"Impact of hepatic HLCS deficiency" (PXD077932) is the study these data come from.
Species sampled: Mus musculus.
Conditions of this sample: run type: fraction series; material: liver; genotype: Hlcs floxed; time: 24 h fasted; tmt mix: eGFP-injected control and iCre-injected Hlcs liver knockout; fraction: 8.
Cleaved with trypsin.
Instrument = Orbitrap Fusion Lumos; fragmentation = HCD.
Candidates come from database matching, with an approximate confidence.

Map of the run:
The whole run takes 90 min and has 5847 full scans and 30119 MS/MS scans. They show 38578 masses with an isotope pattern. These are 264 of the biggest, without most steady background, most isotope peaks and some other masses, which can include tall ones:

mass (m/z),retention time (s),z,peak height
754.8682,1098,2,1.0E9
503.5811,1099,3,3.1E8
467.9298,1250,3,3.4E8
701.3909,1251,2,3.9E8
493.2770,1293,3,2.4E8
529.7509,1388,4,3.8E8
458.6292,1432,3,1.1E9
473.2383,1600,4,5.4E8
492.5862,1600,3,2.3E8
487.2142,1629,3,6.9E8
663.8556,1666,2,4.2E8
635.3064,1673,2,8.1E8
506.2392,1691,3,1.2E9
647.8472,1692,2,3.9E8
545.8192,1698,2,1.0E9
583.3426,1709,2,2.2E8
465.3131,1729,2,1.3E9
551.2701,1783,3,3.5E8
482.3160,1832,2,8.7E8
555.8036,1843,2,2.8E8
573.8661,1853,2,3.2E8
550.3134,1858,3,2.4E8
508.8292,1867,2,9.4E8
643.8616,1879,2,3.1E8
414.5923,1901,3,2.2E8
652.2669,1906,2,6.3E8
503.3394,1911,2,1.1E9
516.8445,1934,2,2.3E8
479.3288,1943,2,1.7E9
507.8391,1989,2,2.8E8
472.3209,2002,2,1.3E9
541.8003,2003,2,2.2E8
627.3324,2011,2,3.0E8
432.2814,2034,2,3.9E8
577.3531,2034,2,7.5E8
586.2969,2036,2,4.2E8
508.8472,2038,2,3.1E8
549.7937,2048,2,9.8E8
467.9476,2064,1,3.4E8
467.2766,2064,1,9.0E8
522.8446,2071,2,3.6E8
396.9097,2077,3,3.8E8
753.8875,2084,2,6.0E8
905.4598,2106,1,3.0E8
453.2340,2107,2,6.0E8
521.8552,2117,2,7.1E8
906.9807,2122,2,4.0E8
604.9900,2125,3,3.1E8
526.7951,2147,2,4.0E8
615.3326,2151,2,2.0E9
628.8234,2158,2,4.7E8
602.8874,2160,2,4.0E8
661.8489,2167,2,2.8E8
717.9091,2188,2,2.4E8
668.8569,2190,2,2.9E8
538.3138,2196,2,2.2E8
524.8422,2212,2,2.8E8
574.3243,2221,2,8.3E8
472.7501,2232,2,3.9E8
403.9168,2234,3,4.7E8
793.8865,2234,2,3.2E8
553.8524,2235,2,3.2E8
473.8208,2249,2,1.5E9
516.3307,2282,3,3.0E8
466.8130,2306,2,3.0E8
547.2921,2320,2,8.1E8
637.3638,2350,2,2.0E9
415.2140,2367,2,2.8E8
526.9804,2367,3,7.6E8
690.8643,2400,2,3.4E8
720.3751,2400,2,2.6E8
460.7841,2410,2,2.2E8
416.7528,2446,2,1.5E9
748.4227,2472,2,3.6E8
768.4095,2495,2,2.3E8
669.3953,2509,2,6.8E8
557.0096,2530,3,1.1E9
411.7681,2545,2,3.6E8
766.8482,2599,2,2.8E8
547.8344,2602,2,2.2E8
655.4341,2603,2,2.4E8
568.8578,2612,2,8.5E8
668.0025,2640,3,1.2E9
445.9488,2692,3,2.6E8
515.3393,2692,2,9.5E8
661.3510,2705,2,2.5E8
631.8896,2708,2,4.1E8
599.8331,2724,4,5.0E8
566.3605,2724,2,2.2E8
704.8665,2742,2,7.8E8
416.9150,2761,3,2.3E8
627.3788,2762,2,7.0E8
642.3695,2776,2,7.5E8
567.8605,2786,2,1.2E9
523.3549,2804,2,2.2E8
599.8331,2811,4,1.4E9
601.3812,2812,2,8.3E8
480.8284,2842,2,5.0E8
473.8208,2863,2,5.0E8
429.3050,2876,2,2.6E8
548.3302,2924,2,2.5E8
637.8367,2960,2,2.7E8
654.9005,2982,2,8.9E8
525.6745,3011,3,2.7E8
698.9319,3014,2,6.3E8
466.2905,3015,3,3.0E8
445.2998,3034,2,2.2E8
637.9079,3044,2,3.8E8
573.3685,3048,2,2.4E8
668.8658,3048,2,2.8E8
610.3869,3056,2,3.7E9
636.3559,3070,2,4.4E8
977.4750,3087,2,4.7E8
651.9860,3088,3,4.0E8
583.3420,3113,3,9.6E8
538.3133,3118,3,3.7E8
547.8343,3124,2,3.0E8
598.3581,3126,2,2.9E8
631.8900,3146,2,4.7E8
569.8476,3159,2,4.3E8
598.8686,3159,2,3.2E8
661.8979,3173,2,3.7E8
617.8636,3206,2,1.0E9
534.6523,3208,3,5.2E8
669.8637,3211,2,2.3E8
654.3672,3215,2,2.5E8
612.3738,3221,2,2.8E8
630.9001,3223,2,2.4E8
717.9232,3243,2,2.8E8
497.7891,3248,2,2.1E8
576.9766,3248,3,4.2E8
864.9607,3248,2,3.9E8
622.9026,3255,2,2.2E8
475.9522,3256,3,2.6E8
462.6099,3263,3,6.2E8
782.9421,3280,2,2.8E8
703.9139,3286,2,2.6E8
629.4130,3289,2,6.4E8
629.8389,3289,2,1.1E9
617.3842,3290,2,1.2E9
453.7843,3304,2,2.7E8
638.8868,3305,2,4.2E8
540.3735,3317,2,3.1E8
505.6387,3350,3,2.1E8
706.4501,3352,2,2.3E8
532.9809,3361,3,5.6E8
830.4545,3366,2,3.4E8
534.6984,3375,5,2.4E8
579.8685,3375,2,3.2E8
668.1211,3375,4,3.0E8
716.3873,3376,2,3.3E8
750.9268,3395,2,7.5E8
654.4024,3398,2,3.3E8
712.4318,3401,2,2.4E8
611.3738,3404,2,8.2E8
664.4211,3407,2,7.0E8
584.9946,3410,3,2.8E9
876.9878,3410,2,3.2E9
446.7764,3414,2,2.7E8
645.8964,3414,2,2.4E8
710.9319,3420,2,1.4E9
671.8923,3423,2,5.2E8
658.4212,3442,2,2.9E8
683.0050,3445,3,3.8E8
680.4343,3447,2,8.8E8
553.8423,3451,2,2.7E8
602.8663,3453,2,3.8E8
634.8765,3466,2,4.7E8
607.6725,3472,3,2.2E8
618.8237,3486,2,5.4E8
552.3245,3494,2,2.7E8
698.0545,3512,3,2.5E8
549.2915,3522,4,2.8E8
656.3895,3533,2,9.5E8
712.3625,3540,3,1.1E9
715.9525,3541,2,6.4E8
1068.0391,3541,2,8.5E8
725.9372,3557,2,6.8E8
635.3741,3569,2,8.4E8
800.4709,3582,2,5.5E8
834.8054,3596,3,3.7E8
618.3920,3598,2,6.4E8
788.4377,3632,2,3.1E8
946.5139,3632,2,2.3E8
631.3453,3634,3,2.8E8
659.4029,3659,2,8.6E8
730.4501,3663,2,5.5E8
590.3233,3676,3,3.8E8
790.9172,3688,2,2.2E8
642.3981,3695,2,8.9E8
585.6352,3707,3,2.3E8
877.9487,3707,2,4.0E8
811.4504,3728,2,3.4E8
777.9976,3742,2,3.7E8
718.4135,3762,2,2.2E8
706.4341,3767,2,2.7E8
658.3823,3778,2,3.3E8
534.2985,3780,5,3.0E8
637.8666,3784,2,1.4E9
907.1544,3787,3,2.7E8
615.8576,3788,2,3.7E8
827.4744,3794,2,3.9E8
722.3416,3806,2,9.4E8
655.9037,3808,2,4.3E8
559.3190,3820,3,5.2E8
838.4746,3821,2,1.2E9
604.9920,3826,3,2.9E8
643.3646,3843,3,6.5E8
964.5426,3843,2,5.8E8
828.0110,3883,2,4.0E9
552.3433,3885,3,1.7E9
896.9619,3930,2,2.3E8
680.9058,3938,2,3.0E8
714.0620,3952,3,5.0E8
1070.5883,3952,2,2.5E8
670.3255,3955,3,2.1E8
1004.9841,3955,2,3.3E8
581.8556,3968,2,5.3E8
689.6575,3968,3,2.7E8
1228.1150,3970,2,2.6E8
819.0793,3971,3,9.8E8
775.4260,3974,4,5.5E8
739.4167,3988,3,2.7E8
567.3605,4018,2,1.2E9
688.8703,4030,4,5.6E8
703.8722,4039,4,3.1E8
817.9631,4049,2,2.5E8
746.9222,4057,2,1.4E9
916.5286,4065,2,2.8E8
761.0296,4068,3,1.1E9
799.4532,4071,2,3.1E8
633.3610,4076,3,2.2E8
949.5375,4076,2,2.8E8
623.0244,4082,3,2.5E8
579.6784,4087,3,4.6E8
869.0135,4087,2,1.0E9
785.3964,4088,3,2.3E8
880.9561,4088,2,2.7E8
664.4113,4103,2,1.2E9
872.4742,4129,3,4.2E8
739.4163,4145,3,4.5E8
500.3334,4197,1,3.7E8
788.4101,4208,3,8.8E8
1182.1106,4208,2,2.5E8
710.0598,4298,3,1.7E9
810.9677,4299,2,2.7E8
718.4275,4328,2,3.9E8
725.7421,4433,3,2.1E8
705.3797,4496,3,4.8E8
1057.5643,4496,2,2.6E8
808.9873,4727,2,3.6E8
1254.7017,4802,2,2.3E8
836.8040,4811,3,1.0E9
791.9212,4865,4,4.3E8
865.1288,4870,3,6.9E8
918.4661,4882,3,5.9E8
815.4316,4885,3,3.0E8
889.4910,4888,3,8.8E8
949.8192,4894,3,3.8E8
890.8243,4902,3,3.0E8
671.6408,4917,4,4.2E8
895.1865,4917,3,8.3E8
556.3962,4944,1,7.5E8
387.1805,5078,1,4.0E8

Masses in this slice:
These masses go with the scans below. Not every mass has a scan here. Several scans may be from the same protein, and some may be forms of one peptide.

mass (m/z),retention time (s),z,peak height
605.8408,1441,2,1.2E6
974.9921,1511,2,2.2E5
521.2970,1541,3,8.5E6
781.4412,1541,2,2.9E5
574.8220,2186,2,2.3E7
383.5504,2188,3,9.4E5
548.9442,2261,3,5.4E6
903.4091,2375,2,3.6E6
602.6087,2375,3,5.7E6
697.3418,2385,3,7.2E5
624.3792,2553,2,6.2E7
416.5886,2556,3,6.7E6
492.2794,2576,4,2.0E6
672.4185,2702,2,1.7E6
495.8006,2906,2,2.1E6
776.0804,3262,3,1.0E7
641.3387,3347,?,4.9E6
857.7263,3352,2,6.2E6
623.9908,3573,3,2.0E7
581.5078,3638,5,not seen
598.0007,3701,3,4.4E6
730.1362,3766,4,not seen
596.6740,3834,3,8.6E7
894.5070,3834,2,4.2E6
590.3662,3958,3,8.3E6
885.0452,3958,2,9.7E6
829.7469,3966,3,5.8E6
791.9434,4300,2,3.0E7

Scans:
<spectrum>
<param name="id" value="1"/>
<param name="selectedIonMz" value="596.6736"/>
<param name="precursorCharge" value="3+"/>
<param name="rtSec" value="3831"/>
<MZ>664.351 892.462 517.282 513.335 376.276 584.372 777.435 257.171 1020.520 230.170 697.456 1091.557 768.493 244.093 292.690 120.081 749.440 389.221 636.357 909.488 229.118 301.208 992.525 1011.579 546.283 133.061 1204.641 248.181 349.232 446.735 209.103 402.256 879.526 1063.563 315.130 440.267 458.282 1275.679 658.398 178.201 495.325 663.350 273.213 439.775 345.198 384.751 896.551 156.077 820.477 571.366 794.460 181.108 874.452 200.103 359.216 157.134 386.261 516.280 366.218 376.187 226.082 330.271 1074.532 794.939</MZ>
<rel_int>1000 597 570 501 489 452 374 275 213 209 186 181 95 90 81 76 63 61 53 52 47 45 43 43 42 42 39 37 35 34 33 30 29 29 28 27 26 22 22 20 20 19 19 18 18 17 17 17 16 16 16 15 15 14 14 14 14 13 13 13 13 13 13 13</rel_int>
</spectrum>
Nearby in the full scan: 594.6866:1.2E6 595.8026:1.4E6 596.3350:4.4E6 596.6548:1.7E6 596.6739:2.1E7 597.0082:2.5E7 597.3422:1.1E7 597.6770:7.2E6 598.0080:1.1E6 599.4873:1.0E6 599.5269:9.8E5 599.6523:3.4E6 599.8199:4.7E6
Annotation: 376.276 y1, 513.335 y2, 257.171 y2^2, 584.372 y3, 292.690 y3^2, 697.456 y4, 349.232 y4^2, 768.493 y5, 384.751 y5^2, 896.551 y6, 1011.579 y7, 301.208 b1, 402.256 b2, 517.282 b3, 664.351 b4, 777.435 b5, 892.462 b6, 1020.520 b7, 1091.557 b8, 1204.641 b9, 1275.679 b10, 495.325 y2-18, 879.526 y6-17, 440.267 y6-17^2, 874.452 b6-18, 1074.532 b8-17, 273.213 a1, 636.357 a4, 749.440 a5, 992.525 a7, 1063.563 a8, 181.108 AH-28 internal, 200.103 QA internal, 209.103 AH internal, 229.118 ID internal, 244.093 DQ internal, 315.130 DQA internal, 376.187 DFI internal, 120.081 Imm-F, 230.170 tag ion
Match: [+229.1629]-ATDFIDQALAHK[+229.1629] [very high, 99%]
Protein: Dual specificity protein phosphatase 3 (Dusp3, Q9D7X3)

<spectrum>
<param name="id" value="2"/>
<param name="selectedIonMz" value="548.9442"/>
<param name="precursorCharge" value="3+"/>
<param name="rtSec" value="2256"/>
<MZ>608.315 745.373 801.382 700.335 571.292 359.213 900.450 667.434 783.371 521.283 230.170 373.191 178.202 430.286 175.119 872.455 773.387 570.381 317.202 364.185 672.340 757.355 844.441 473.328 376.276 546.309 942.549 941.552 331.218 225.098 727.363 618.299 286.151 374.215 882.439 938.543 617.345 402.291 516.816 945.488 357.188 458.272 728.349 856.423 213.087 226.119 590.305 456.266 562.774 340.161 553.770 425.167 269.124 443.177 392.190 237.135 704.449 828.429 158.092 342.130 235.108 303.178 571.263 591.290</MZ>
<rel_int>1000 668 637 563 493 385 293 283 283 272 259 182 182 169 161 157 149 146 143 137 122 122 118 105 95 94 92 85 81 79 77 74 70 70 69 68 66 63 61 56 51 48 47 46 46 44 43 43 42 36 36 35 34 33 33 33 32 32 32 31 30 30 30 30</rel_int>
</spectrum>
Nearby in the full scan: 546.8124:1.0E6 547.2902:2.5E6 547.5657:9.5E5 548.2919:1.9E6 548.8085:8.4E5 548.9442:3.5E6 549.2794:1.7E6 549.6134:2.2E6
Annotation: 175.119 y1, 303.178 y2, 374.215 y3, 521.283 y4, 608.315 y5, 745.373 y6, 373.191 y6^2, 844.441 y7, 945.488 y8, 359.213 b1, 456.266 b2, 571.292 b3, 700.335 b4, 801.382 b5, 900.450 b6, 562.774 b8^2, 158.092 y1-17, 286.151 y2-17, 357.188 y3-17, 590.305 y5-18, 591.290 y5-17, 727.363 y6-18, 728.349 y6-17, 364.185 y6-18^2, 783.371 b5-18, 882.439 b6-18, 553.770 b8-18^2, 331.218 a1, 672.340 a4, 773.387 a5, 872.455 a6, 213.087 PD internal, 225.098 HS internal, 235.108 SF internal, 237.135 VH internal, 342.130 PDE internal, 443.177 PDET internal, 230.170 tag ion
Match: [+229.1629]-EPDETVHSFAQR [very high, 99%]
Protein: Protoporphyrinogen oxidase (Ppox, P51175)

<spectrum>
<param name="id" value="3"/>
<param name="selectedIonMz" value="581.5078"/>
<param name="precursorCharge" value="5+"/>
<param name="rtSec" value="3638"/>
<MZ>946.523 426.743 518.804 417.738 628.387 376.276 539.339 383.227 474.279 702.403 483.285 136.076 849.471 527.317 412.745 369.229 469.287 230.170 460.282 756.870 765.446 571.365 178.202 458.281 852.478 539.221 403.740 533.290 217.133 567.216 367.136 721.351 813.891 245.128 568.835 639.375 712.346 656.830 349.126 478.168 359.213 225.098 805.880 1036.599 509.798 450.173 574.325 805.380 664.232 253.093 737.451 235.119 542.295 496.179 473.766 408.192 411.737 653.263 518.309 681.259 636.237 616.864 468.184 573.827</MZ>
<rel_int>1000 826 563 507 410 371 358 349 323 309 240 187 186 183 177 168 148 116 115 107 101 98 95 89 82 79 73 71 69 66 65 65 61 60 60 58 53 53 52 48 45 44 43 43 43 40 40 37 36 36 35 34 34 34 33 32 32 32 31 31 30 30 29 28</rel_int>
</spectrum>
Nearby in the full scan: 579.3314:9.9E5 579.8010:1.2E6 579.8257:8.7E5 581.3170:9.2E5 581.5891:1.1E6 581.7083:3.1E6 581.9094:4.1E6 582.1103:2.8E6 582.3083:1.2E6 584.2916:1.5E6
Annotation: 376.276 y1, 539.339 y2, 702.403 y3, 849.471 y4, 946.523 y5, 473.766 y5^2, 542.295 y6^2, 656.830 y8^2, 721.351 y9^2, 756.870 y10^2, 813.891 y11^2, 359.213 b1, 458.281 b2, 571.365 b3, 628.387 b4, 765.446 b5, 383.227 b5^2, 852.478 b6, 426.743 b6^2, 483.285 b7^2, 1036.599 b8, 518.804 b8^2, 639.375 b10^2, 712.346 y9-18^2, 805.380 y11-17^2, 417.738 b6-18^2, 474.279 b7-18^2, 509.798 b8-18^2, 573.827 b9-18^2, 574.325 b9-17^2, 737.451 a5, 217.133 PF-28 internal, 225.098 HS internal, 235.119 HP internal, 245.128 PF internal, 253.093 DH internal, 367.136 NDH internal, 408.192 PFY internal, 496.179 ENDH internal, 136.076 Imm-Y, 230.170 tag ion, 805.880 y11-17^2 iso1
Match: [+229.1629]-EVLGHSIAQLNAENDHPFYYK[+229.1629] [very high, 99%]
Protein: Kininogen-1 (Kng1, O08677)

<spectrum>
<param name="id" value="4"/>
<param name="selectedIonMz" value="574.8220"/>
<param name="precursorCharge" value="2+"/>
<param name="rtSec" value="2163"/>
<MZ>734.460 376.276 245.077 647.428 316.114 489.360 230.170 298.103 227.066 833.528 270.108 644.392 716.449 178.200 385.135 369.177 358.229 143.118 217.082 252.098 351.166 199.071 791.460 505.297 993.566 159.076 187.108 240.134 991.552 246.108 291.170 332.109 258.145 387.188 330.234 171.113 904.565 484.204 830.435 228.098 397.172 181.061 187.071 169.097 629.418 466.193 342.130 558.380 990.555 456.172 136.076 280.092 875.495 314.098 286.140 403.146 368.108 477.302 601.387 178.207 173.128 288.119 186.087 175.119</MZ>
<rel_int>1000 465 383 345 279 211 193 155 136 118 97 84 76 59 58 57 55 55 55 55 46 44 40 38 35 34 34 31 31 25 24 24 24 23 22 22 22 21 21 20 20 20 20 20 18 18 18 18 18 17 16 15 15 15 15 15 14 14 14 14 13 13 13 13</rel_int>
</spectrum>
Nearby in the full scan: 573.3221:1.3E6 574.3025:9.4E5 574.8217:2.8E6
Annotation: 376.276 y1, 489.360 y2, 647.428 y4, 734.460 y5, 833.528 y6, 904.565 y7, 245.077 b2, 316.114 b3, 558.380 y3-18, 629.418 y4-18, 716.449 y5-18, 227.066 b2-18, 298.103 b3-18, 397.172 b4-18, 484.204 b5-18, 217.082 a2, 288.119 a3, 143.118 AV-28 internal, 159.076 SA internal, 169.097 VS-18 internal, 171.113 AV internal, 187.071 DA internal, 187.108 VS internal, 228.098 SAS-18 internal, 240.134 AVS-18 internal, 246.108 SAS internal, 258.145 AVS internal, 286.140 DAV internal, 230.170 tag ion
Match: EDAVSASLK[+229.1629] [very high, 99%]
Protein: Lumican (Lum, P51885)

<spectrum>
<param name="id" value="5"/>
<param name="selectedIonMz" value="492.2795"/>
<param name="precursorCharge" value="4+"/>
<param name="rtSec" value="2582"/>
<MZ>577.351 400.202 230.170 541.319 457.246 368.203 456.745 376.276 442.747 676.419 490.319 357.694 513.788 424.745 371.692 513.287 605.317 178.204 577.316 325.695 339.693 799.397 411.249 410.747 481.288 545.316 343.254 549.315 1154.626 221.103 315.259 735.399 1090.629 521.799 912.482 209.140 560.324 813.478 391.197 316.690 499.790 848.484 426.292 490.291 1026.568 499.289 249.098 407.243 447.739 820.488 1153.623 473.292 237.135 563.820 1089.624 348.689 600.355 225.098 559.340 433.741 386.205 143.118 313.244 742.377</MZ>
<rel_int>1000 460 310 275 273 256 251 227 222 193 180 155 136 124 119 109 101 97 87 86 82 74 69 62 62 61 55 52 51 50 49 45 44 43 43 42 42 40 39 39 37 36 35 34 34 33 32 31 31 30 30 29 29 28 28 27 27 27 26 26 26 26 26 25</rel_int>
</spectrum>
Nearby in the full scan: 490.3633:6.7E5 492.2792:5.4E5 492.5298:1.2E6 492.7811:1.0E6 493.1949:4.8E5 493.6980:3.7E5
Annotation: 376.276 y1, 490.319 y2, 577.351 y3, 676.419 y4, 813.478 y5, 407.243 y5^2, 343.254 b1, 490.291 b2, 605.317 b3, 742.377 b4, 371.692 b4^2, 799.397 b5, 400.202 b5^2, 912.482 b6, 456.745 b6^2, 513.287 b7^2, 1153.623 b8, 577.316 b8^2, 473.292 y2-17, 559.340 y3-18, 560.324 y3-17, 426.292 b2-64, 541.319 b3-64, 735.399 b5-64, 391.197 b5-18^2, 848.484 b6-64, 447.739 b6-18^2, 1089.624 b8-64, 315.259 a1, 209.140 HV-28 internal, 237.135 HV internal, 230.170 tag ion, 457.246 b6^2 iso1, 513.788 b7^2 iso1
Match: [+229.1629]-LM[+15.9949]DHGIIQHVSNK[+229.1629] [very high, 99%]
Protein: DEP domain-containing mTOR-interacting protein (Deptor, Q570Y9)

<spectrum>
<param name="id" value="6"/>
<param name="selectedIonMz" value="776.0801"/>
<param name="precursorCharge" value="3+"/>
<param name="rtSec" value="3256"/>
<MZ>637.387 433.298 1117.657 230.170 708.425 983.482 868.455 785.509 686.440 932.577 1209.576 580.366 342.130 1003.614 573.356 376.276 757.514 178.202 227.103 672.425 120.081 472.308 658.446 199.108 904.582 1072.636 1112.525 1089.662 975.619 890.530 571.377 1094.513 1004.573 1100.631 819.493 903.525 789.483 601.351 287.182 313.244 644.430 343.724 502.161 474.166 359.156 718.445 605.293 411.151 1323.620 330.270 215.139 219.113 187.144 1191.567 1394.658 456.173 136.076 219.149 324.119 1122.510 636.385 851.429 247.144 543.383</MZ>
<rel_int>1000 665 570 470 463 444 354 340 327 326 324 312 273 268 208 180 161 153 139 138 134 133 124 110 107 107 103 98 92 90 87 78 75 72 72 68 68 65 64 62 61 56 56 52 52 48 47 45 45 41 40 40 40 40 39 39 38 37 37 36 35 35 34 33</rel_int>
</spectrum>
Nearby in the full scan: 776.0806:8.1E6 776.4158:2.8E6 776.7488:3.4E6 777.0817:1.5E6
Annotation: 376.276 y1, 433.298 y2, 580.366 y3, 637.387 y4, 708.425 y5, 868.455 y6, 983.482 y7, 1112.525 y8, 1209.576 y9, 605.293 y9^2, 1323.620 y10, 1394.658 y11, 215.139 b2, 686.440 b4, 343.724 b4^2, 785.509 b5, 932.577 b6, 1003.614 b7, 1117.657 b8, 851.429 y6-17, 1094.513 y8-18, 1191.567 y9-18, 1100.631 b8-17, 187.144 a2, 658.446 a4, 757.514 a5, 904.582 a6, 975.619 a7, 1089.662 a8, 199.108 PE-28 internal, 219.113 FA internal, 219.149 VF-28 internal, 227.103 PE internal, 247.144 VF internal, 324.119 PED-18 internal, 342.130 PED internal, 456.173 NPED internal, 472.308 NK[+229.1629] internal, 502.161 PEDC[+57.0215] internal, 571.377 NK[+229.1629]V internal, 573.356 TNK[+229.1629] internal, 672.425 TNK[+229.1629]V internal, 718.445 NK[+229.1629]VF internal, 120.081 Imm-F, 230.170 tag ion
Match: ITNK[+229.1629]VFANPEDC[+57.0215]AGFGK[+229.1629] [very high, 99%]
Protein: Microsomal glutathione S-transferase 1 (Mgst1, Q91VS7)

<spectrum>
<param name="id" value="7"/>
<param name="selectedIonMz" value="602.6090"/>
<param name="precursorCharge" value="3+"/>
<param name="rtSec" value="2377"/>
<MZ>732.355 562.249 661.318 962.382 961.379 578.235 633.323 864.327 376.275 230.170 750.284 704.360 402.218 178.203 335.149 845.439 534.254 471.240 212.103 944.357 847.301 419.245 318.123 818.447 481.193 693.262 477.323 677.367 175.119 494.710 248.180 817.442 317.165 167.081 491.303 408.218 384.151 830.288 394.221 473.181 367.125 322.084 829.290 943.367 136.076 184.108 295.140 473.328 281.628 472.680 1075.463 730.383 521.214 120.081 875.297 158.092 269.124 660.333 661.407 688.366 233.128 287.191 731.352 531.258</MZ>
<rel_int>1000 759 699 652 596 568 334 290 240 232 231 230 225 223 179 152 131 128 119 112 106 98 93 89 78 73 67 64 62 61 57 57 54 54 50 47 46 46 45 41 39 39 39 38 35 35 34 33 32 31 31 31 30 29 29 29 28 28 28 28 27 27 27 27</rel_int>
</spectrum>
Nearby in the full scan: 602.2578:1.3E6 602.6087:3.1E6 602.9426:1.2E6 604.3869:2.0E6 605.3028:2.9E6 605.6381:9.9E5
Annotation: 175.119 y1, 335.149 y2, 521.214 y4, 578.235 y5, 693.262 y6, 750.284 y7, 864.327 y8, 961.379 y9, 481.193 y9^2, 287.191 b1, 402.218 b2, 562.249 b3, 661.318 b4, 732.355 b5, 845.439 b6, 158.092 y1-17, 318.123 y2-17, 847.301 y8-17, 943.367 y9-18, 944.357 y9-17, 472.680 y9-17^2, 534.254 a3, 633.323 a4, 704.360 a5, 817.442 a6, 184.108 PN-28 internal, 212.103 PN internal, 269.124 PNG internal, 384.151 PNGD internal, 230.170 tag ion, 962.382 y9 iso1
Match: [+229.1629]-GDC[+57.0215]VALPNGDGGEC[+57.0215]R [very high, 99%]
Protein: a variant or close relative of Kininogen-1 (Kng1, O08677)

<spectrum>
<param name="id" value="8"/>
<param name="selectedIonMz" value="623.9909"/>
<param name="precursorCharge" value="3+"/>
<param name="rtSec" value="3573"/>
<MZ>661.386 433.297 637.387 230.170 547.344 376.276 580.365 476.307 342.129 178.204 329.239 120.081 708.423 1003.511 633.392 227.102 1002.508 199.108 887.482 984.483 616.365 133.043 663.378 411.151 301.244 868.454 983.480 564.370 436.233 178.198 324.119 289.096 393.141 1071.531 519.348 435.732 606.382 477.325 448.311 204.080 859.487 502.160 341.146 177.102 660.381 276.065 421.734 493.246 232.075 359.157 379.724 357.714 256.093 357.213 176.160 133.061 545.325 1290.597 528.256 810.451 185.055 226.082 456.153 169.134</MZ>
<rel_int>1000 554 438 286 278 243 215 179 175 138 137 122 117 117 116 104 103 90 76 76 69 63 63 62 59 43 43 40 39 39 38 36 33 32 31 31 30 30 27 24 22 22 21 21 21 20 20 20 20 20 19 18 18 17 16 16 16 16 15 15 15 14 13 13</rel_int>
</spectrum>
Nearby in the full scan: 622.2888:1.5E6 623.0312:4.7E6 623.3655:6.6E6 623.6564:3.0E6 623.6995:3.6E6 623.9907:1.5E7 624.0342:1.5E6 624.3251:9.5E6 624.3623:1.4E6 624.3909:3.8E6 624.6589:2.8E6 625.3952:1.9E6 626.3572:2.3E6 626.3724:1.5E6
Relative to scan 6, this peptide measures about 456.27 Da lighter. Shared peaks include scan 6's y1, y2, y3, y4, y5, y6 and y7. Shifted by that mass: that scan's b5 to 329.239 (b1 here), b6 to 476.307 (b2 here), b7 to 547.344 (b3 here), b8 to 661.386 (b4 here).
Annotation: 376.276 y1, 433.297 y2, 580.365 y3, 637.387 y4, 708.423 y5, 868.454 y6, 983.480 y7, 329.239 b1, 476.307 b2, 547.344 b3, 661.386 b4, 887.482 b6, 1002.508 b7, 1290.597 b10, 301.244 a1, 448.311 a2, 519.348 a3, 633.392 a4, 859.487 a6, 199.108 PE-28 internal, 204.080 C[+57.0215]A-28 internal, 227.102 PE internal, 232.075 C[+57.0215]A internal, 276.065 DC[+57.0215] internal, 289.096 C[+57.0215]AG internal, 324.119 PED-18 internal, 341.146 NPE internal, 342.129 PED internal, 502.160 PEDC[+57.0215] internal, 120.081 Imm-F, 133.043 Imm-C(cam), 230.170 tag ion, 1003.511 b7 iso1
Match: [+229.1629]-VFANPEDC[+57.0215]AGFGK[+229.1629] [very high, 99%]
Protein: Microsomal glutathione S-transferase 1 (Mgst1, Q91VS7)

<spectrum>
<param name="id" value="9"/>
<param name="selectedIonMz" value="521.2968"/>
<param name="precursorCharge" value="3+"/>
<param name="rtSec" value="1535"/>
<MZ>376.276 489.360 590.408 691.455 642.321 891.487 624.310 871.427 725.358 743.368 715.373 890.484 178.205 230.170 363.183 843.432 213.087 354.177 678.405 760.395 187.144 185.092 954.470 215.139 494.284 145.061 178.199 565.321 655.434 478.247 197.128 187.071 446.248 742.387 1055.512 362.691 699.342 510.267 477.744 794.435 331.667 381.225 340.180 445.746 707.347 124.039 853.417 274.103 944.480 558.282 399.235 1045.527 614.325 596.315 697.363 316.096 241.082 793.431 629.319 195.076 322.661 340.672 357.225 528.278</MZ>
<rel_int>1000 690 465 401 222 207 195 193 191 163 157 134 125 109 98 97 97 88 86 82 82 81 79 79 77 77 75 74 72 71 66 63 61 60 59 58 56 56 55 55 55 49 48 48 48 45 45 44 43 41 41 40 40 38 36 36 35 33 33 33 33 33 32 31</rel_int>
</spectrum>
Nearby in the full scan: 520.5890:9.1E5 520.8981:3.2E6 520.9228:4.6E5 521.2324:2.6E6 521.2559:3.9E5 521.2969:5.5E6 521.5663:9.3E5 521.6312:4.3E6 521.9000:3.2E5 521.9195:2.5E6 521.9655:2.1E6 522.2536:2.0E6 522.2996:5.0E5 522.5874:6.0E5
Annotation: 376.276 y1, 489.360 y2, 590.408 y3, 691.455 y4, 399.235 b3, 528.278 b4, 642.321 b5, 743.368 b6, 871.427 b7, 381.225 b3-18, 510.267 b4-18, 624.310 b5-18, 725.358 b6-18, 363.183 b6-18^2, 853.417 b7-18, 954.470 b8-18, 1055.512 b9-18, 215.139 a2, 614.325 a5, 715.373 a6, 843.432 a7, 230.170 tag ion
Match: ELRENTQTTIK[+229.1629] [very high, 99%]
Protein: Heterogeneous nuclear ribonucleoprotein K (Hnrnpk, P61979)

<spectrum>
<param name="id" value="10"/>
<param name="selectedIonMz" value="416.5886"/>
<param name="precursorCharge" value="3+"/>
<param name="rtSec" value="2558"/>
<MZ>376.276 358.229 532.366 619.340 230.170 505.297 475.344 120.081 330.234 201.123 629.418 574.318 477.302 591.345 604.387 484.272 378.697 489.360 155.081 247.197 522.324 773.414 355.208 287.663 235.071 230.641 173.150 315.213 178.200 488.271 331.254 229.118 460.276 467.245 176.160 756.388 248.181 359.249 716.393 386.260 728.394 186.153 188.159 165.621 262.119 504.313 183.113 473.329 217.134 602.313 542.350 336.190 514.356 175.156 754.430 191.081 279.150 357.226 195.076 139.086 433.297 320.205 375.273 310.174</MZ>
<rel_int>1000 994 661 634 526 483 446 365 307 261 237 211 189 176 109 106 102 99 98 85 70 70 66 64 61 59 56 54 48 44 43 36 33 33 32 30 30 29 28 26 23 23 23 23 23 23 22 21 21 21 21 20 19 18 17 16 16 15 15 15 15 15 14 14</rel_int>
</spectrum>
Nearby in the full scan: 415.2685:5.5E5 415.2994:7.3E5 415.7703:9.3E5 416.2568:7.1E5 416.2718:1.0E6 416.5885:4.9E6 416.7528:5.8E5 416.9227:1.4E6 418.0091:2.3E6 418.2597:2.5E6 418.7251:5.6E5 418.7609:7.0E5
Annotation: 376.276 y1, 475.344 y2, 532.366 y3, 629.418 y4, 315.213 y4^2, 358.229 b1, 505.297 b2, 619.340 b3, 716.393 b4, 773.414 b5, 359.249 y1-17, 514.356 y3-18, 488.271 b2-17, 602.313 b3-17, 756.388 b5-17, 330.234 a1, 477.302 a2, 591.345 a3, 155.081 PG internal, 262.119 FN internal, 120.081 Imm-F, 230.170 tag ion
Match: [+229.1629]-QFNPGVK[+229.1629] [very high, 99%]
Protein: Kininogen-1 (Kng1, O08677)

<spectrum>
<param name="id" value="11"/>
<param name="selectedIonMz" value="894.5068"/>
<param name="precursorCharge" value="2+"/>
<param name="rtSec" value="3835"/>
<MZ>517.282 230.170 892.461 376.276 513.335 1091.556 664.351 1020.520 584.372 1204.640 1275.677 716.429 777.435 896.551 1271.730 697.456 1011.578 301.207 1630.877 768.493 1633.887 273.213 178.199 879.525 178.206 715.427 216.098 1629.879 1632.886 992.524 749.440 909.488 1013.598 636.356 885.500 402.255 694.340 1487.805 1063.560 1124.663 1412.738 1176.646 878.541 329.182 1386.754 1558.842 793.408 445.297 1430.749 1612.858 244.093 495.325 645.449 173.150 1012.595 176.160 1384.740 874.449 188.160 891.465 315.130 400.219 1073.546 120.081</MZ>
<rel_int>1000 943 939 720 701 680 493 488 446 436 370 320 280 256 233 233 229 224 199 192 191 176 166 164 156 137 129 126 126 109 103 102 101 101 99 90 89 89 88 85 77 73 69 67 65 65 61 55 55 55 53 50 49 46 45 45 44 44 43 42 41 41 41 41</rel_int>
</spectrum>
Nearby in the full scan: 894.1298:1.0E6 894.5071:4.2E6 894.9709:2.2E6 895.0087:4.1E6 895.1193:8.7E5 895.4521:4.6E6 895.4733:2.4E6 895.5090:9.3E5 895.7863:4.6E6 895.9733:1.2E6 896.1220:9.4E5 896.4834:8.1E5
Same neutral mass as scan 1, in a different charge state and at about the same time. Recurring here: scan 1's b10, y1, y2, y3, y4, y5, y6 and y7.
Annotation: 376.276 y1, 513.335 y2, 584.372 y3, 697.456 y4, 768.493 y5, 896.551 y6, 1011.578 y7, 1124.663 y8, 1271.730 y9, 1386.754 y10, 1487.805 y11, 301.207 b1, 402.255 b2, 517.282 b3, 664.351 b4, 777.435 b5, 892.461 b6, 1020.520 b7, 1091.556 b8, 1204.640 b9, 1275.677 b10, 1412.738 b11, 495.325 y2-18, 879.525 y6-17, 874.449 b6-18, 1073.546 b8-18, 273.213 a1, 636.356 a4, 749.440 a5, 992.524 a7, 1063.560 a8, 1176.646 a9, 1384.740 a11, 885.500 prec-18^2, 216.098 DQ-28 internal, 244.093 DQ internal, 315.130 DQA internal, 120.081 Imm-F, 230.170 tag ion
Match: [+229.1629]-ATDFIDQALAHK[+229.1629] [very high, 99%]
Protein: Dual specificity protein phosphatase 3 (Dusp3, Q9D7X3)

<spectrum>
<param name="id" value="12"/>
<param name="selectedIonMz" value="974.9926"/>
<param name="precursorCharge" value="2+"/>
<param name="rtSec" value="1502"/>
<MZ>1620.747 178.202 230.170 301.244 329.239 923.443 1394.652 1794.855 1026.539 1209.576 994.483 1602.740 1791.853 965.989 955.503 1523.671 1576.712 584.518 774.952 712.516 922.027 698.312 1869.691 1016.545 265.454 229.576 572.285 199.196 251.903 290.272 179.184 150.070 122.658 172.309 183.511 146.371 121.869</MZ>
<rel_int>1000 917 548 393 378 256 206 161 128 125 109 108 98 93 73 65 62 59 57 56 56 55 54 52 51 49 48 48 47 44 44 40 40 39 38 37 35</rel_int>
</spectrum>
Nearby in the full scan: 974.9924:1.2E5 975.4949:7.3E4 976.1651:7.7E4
Annotation: 923.443 y9, 994.483 y10, 1209.576 y12, 1394.652 y14, 1620.747 y16, 329.239 b1, 955.503 b7, 1026.539 b8, 1602.740 y16-18, 301.244 a1, 965.989 prec-18^2, 230.170 tag ion
Match: [+229.1629]-VPEGQSQAPSSTSTSTR [high, 90%]
Protein: A-kinase anchor protein 13 (Akap13, E9Q394)

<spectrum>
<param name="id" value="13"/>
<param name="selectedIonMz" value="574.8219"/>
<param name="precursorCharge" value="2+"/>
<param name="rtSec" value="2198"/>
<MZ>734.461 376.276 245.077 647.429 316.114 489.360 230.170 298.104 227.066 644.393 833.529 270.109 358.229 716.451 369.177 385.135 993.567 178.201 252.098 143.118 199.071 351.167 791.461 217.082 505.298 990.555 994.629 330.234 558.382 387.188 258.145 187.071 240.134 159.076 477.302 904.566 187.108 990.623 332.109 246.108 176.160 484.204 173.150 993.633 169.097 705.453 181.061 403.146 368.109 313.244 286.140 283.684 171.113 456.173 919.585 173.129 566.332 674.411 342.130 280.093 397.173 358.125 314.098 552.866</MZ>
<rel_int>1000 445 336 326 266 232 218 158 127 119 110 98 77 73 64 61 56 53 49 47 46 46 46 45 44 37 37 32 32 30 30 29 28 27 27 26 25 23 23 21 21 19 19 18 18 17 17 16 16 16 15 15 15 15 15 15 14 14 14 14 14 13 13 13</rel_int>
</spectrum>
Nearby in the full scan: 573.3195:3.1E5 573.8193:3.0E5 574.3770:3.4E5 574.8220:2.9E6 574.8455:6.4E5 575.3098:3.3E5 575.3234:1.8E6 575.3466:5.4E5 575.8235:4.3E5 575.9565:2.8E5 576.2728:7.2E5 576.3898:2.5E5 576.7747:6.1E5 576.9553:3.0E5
The same precursor as scan 4. The peaks in common include scan 4's b2, b3, y1, y2, y4, y5, y6 and y7.
Annotation: 376.276 y1, 489.360 y2, 647.429 y4, 734.461 y5, 833.529 y6, 904.566 y7, 245.077 b2, 316.114 b3, 558.382 y3-18, 716.451 y5-18, 227.066 b2-18, 298.104 b3-18, 397.173 b4-18, 484.204 b5-18, 217.082 a2, 143.118 AV-28 internal, 159.076 SA internal, 169.097 VS-18 internal, 171.113 AV internal, 187.071 DA internal, 187.108 VS internal, 240.134 AVS-18 internal, 246.108 SAS internal, 258.145 AVS internal, 286.140 DAV internal, 230.170 tag ion
Match: EDAVSASLK[+229.1629] [very high, 99%]
Protein: Lumican (Lum, P51885)

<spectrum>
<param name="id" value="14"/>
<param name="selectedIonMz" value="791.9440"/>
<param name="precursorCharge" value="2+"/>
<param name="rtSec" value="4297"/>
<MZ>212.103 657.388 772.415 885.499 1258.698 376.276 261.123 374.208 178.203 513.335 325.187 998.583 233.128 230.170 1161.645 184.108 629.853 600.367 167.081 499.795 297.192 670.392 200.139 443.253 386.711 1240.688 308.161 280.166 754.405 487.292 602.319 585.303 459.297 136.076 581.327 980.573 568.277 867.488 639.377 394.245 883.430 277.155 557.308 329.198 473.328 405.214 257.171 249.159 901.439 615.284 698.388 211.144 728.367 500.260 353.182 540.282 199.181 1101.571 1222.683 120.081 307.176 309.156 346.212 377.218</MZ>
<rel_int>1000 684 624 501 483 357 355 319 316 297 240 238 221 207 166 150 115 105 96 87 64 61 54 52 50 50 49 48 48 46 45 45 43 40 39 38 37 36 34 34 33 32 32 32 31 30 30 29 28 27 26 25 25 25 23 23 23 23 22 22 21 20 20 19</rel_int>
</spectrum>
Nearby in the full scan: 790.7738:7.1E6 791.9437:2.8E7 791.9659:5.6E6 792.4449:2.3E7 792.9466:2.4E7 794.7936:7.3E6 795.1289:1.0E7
Annotation: none made
Match: none found

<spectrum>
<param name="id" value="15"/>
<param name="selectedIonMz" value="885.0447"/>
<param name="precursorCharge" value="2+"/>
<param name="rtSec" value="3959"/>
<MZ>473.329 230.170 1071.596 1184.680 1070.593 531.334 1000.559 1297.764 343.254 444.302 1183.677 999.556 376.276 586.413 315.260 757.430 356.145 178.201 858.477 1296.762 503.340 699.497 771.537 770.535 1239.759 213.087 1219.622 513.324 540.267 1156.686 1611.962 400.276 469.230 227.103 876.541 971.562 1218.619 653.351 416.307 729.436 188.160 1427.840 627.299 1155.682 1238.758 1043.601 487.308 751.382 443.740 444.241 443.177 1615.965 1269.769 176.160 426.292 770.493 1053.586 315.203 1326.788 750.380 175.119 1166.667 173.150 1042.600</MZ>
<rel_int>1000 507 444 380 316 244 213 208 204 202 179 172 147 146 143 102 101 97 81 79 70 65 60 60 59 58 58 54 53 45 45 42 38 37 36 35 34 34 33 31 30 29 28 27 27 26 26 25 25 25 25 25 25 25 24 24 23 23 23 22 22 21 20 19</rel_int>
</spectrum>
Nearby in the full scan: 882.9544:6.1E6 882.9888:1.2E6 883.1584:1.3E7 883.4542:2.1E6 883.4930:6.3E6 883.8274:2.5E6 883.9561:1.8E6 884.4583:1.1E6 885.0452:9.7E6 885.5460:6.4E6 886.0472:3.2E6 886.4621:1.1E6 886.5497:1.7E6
Annotation: 376.276 y1, 473.329 y2, 586.413 y3, 699.497 y4, 770.535 y5, 1238.758 y9, 343.254 b1, 444.302 b2, 531.334 b3, 757.430 b5, 999.556 b7, 1070.593 b8, 1183.677 b9, 1296.762 b10, 426.292 b2-18, 513.324 b3-18, 315.260 a1, 416.307 a2, 503.340 a3, 729.436 a5, 971.562 a7, 1042.600 a8, 1155.682 a9, 227.103 PE internal, 356.145 PEE internal, 443.177 SPEE internal, 469.230 PEEI internal, 540.267 PEEIA internal, 653.351 PEEIAL internal, 230.170 tag ion, 771.537 y5 iso1, 1000.559 b7 iso1
Match: [+229.1629]-LTSPEEIALLPK[+229.1629] [very high, 99%]
Protein: a variant or close relative of 5-formyltetrahydrofolate cyclo-ligase (Mthfs, Q9D110)

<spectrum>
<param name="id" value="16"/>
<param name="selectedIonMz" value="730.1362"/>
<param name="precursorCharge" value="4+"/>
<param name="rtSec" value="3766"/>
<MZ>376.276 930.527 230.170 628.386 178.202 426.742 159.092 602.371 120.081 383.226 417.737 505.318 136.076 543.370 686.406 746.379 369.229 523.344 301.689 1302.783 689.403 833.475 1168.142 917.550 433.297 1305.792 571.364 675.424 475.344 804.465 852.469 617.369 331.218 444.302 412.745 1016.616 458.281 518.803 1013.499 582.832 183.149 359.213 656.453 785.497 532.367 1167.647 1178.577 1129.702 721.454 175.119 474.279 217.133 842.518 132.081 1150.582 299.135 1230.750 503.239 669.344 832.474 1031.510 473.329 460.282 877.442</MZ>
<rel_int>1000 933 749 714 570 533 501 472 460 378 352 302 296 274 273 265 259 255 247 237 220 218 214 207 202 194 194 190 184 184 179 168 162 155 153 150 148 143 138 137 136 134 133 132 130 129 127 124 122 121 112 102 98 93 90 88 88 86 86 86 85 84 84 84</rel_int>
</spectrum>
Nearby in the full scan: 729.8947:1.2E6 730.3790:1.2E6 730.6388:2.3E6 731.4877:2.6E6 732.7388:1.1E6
Annotation: 376.276 y1, 523.344 y2, 686.406 y3, 833.475 y4, 930.527 y5, 877.442 y12^2, 359.213 b1, 458.281 b2, 571.364 b3, 628.386 b4, 383.226 b5^2, 426.742 b6^2, 518.803 b8^2, 582.832 b9^2, 417.737 b6-18^2, 474.279 b7-18^2, 331.218 a1, 543.370 a3, 120.081 Imm-F, 136.076 Imm-Y, 230.170 tag ion
Match: [+229.1629]-EVLGHSIAQLNTENDHPFYFK[+229.1629] [very high, 99%]
Protein: a variant or close relative of Kininogen-1 (Kng1, O08677)

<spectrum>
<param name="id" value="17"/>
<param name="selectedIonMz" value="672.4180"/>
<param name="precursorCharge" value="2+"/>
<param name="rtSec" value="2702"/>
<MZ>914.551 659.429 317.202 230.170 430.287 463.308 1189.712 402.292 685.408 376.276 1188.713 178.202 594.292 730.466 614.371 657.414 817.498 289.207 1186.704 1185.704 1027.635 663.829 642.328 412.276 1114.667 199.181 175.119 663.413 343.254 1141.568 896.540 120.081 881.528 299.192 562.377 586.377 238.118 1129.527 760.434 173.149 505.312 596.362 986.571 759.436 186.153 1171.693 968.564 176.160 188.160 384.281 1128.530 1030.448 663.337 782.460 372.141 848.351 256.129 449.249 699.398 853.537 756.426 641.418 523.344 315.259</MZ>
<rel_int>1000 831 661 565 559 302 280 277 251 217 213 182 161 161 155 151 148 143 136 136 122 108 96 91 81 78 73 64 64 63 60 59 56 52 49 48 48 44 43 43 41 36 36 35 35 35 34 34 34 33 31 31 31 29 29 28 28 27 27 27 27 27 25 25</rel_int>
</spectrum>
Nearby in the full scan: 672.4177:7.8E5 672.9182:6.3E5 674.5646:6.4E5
Annotation: 376.276 y1, 463.308 y2, 562.377 y3, 659.429 y4, 730.466 y5, 817.498 y6, 914.551 y7, 1027.635 y8, 317.202 b1, 430.287 b2, 614.371 b4, 685.408 b5, 782.460 b6, 881.528 b7, 968.564 b8, 641.418 y4-18, 896.540 y7-18, 505.312 y8-18^2, 412.276 b2-18, 596.362 b4-18, 289.207 a1, 402.292 a2, 586.377 a4, 657.414 a5, 853.537 a7, 663.413 prec-18^2, 238.118 PSA-18 internal, 256.129 PSA internal, 230.170 tag ion
Match: [+229.1629]-SLPSAPVSK[+229.1629] [very high, 99%]
Protein: Leucine-rich repeat-containing protein 3 (Lrrc3, P59034)

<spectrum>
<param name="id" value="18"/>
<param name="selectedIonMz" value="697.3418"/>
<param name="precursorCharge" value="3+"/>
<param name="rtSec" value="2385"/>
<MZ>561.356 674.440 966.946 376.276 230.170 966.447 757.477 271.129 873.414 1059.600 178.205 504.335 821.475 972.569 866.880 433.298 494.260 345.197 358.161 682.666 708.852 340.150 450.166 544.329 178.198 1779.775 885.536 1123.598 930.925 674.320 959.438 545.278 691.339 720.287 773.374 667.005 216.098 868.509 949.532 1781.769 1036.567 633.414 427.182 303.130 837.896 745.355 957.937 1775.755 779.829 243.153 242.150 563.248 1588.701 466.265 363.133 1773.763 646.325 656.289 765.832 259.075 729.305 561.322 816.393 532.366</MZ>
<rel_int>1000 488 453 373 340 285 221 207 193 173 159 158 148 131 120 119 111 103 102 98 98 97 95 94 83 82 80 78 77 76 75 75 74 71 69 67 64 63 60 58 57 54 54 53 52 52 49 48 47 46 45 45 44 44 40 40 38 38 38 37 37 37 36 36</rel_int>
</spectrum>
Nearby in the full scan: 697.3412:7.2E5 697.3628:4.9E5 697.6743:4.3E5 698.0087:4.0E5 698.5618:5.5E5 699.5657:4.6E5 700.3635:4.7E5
Annotation: 376.276 y1, 433.298 y2, 532.366 y3, 633.414 y4, 708.852 y12^2, 773.374 y13^2, 837.896 y14^2, 873.414 y15^2, 345.197 b1, 545.278 b3, 674.320 b4, 745.355 b5, 816.393 b6, 646.325 a4, 691.339 prec-18^3, 230.170 tag ion
Match: [+229.1629]-DAEEAATGEC[+57.0215]TATVGK[+229.1629] + a sodium ion in place of a proton (+21.982 Da) (site open) [high, 90%]
Protein: Kininogen-1 (Kng1, O08677)

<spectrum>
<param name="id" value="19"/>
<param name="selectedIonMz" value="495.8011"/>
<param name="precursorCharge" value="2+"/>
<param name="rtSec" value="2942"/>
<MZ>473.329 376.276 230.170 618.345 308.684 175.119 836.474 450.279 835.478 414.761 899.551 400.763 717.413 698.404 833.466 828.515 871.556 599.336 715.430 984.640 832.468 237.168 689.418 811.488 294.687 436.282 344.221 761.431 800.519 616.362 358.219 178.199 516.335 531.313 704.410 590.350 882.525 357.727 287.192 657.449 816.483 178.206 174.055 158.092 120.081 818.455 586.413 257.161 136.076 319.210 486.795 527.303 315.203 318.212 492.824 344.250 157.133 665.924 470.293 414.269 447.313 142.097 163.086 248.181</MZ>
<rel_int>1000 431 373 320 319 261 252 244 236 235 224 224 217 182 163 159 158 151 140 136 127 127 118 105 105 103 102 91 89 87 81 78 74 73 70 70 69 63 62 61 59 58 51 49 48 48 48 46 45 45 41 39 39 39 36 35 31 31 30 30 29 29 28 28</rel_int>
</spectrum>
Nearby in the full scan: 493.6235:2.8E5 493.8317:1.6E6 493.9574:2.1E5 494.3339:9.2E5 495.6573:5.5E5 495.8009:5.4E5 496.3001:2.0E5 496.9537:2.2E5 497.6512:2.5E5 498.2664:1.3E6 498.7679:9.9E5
Annotation: 175.119 y1, 704.410 y6, 287.192 b1, 531.313 b3, 618.345 b4, 717.413 b5, 816.483 b6, 158.092 y1-17, 257.161 y2-17, 590.350 a4, 689.418 a5, 486.795 prec-18^2, 120.081 Imm-F, 230.170 tag ion
Match: [+229.1629]-GPFSVVR [high, 90%]
Protein: Peripheral plasma membrane protein CASK (Cask, O70589)

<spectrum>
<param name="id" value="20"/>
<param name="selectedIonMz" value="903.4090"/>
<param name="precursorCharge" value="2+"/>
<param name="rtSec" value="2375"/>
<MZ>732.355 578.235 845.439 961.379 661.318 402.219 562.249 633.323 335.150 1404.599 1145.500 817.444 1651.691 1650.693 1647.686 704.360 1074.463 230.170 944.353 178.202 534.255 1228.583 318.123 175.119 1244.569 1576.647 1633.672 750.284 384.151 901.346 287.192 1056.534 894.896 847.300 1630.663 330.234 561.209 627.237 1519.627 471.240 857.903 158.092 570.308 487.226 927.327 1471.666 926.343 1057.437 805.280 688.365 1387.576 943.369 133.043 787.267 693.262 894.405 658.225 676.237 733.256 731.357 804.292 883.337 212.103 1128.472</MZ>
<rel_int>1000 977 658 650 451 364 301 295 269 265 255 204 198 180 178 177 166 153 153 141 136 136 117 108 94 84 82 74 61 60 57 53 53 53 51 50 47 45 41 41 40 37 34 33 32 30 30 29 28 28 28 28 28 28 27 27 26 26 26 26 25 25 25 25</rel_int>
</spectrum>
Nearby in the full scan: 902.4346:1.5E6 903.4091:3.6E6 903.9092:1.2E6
The same neutral mass as scan 7, at another charge and at about the same time. Recurring here: scan 7's b5, b6, y1, y2, y5, y6, y7 and y9.
Annotation: 175.119 y1, 335.150 y2, 578.235 y5, 693.262 y6, 750.284 y7, 961.379 y9, 1074.463 y10, 1145.500 y11, 1244.569 y12, 1404.599 y13, 1519.627 y14, 287.192 b1, 402.219 b2, 562.249 b3, 661.318 b4, 732.355 b5, 845.439 b6, 1056.534 b8, 1228.583 b10, 1471.666 b13, 158.092 y1-17, 318.123 y2-17, 561.209 y5-17, 676.237 y6-17, 733.256 y7-17, 847.300 y8-17, 943.369 y9-18, 944.353 y9-17, 1057.437 y10-17, 1128.472 y11-17, 1387.576 y13-17, 534.255 a3, 633.323 a4, 704.360 a5, 817.444 a6, 894.405 prec-18^2, 894.896 prec-17^2, 212.103 PN internal, 384.151 PNGD internal, 133.043 Imm-C(cam), 230.170 tag ion
Match: [+229.1629]-GDC[+57.0215]VALPNGDGGEC[+57.0215]R [very high, 99%]
Protein: a variant or close relative of Kininogen-1 (Kng1, O08677)

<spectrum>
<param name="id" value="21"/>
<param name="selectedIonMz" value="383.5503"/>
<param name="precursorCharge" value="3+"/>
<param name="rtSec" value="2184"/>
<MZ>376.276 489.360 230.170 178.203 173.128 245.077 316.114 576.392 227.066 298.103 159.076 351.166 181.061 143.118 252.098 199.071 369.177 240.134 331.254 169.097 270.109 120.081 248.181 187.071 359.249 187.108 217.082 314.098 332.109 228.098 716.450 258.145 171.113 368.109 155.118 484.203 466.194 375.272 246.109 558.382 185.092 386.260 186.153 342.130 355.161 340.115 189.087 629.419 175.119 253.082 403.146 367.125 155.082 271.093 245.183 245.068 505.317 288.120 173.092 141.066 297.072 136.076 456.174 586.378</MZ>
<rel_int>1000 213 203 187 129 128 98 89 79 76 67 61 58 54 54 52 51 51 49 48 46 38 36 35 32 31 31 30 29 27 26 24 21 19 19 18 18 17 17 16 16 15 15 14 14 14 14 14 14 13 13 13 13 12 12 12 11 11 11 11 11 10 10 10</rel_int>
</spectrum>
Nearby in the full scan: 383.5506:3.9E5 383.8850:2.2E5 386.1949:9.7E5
The same neutral mass as scan 13, in a different charge state and at about the same time. The peaks in common include scan 13's b2, b3, y1 and y2.
Annotation: 376.276 y1, 489.360 y2, 245.183 y2^2, 576.392 y3, 245.077 b2, 316.114 b3, 359.249 y1-17, 558.382 y3-18, 629.419 y4-18, 716.450 y5-18, 227.066 b2-18, 298.103 b3-18, 484.203 b5-18, 217.082 a2, 288.120 a3, 141.066 SA-18 internal, 143.118 AV-28 internal, 159.076 SA internal, 169.097 VS-18 internal, 171.113 AV internal, 187.071 DA internal, 187.108 VS internal, 228.098 SAS-18 internal, 240.134 AVS-18 internal, 246.109 SAS internal, 258.145 AVS internal, 230.170 tag ion
Match: EDAVSASLK[+229.1629] [very high, 98%]
Protein: Lumican (Lum, P51885)

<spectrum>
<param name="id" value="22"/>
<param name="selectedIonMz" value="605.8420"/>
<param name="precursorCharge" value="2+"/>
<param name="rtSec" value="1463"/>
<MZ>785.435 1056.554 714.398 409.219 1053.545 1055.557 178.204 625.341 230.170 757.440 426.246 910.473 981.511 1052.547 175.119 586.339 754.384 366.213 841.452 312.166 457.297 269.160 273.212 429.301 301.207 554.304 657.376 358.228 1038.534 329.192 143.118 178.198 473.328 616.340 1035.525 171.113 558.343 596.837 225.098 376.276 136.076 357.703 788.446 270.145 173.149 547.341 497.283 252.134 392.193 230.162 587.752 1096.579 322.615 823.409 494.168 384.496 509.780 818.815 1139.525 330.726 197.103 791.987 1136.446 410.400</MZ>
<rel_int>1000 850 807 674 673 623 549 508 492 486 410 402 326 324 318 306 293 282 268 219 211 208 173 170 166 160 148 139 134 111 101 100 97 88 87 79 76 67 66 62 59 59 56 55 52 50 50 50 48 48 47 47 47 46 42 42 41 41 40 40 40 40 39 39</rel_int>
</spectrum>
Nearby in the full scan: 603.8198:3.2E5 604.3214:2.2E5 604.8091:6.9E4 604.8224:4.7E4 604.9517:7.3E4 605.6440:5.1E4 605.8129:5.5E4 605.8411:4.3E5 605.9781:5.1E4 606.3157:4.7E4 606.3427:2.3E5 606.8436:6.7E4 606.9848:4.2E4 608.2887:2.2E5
Annotation: 175.119 y1, 329.192 y3, 426.246 y4, 497.283 y5, 554.304 y6, 625.341 y7, 754.384 y8, 910.473 y10, 301.207 b1, 358.228 b2, 457.297 b3, 586.339 b4, 657.376 b5, 714.398 b6, 785.435 b7, 312.166 y3-17, 409.219 y4-17, 273.212 a1, 429.301 a3, 558.343 a4, 757.440 a7, 596.837 prec-18^2, 252.134 PPG internal, 230.170 tag ion
Match: [+229.1629]-AGVEAGAPPGR [very high, 99%]
Protein: Proton-coupled zinc antiporter SLC30A1 (Slc30a1, Q60738)

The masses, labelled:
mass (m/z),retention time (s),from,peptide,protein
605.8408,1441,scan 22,[+229.1629]-AGVEAGAPPGR,Slc30a1
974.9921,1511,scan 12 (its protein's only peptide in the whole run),[+229.1629]-VPEGQSQAPSSTSTSTR,Akap13 (rests on one peptide)
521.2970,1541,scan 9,ELRENTQTTIK[+229.1629],Hnrnpk
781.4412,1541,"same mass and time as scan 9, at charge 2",ELRENTQTTIK[+229.1629],Hnrnpk
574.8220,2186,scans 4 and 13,EDAVSASLK[+229.1629],Lum
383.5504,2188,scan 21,EDAVSASLK[+229.1629],Lum
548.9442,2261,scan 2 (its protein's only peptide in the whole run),[+229.1629]-EPDETVHSFAQR,Ppox (rests on one peptide)
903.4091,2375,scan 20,[+229.1629]-GDC[+57.0215]VALPNGDGGEC[+57.0215]R,a variant or close relative of Kng1
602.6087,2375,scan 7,[+229.1629]-GDC[+57.0215]VALPNGDGGEC[+57.0215]R,a variant or close relative of Kng1
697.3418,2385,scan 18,[+229.1629]-DAEEAATGEC[+57.0215]TATVGK[+229.1629] + a sodium ion in place of a proton (+21.982 Da) (site open),Kng1
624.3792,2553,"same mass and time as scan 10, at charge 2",[+229.1629]-QFNPGVK[+229.1629],Kng1
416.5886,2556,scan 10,[+229.1629]-QFNPGVK[+229.1629],Kng1
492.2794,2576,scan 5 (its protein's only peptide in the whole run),[+229.1629]-LM[+15.9949]DHGIIQHVSNK[+229.1629],Deptor (rests on one peptide)
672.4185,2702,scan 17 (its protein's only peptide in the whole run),[+229.1629]-SLPSAPVSK[+229.1629],Lrrc3 (rests on one peptide)
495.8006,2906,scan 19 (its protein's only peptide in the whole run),[+229.1629]-GPFSVVR,Cask (rests on one peptide)
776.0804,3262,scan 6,ITNK[+229.1629]VFANPEDC[+57.0215]AGFGK[+229.1629],Mgst1
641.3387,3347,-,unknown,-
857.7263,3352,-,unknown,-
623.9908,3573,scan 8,[+229.1629]-VFANPEDC[+57.0215]AGFGK[+229.1629],Mgst1
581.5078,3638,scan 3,[+229.1629]-EVLGHSIAQLNAENDHPFYYK[+229.1629],Kng1
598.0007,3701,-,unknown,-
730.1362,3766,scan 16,[+229.1629]-EVLGHSIAQLNTENDHPFYFK[+229.1629],a variant or close relative of Kng1
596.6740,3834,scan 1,[+229.1629]-ATDFIDQALAHK[+229.1629],Dusp3
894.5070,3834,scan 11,[+229.1629]-ATDFIDQALAHK[+229.1629],Dusp3
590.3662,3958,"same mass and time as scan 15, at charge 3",[+229.1629]-LTSPEEIALLPK[+229.1629],a variant or close relative of Mthfs
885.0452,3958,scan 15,[+229.1629]-LTSPEEIALLPK[+229.1629],a variant or close relative of Mthfs
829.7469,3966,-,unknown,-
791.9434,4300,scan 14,unknown,-

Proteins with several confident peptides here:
- Scans 3, 7, 10, 16, 18 and 20: 5 peptides of Kininogen-1 (Kng1, O08677) or of its close relatives.
- Scans 6 and 8: 2 peptides of Microsomal glutathione S-transferase 1 (Mgst1, Q91VS7). These scans cover residues 39-55 of its 155 residues.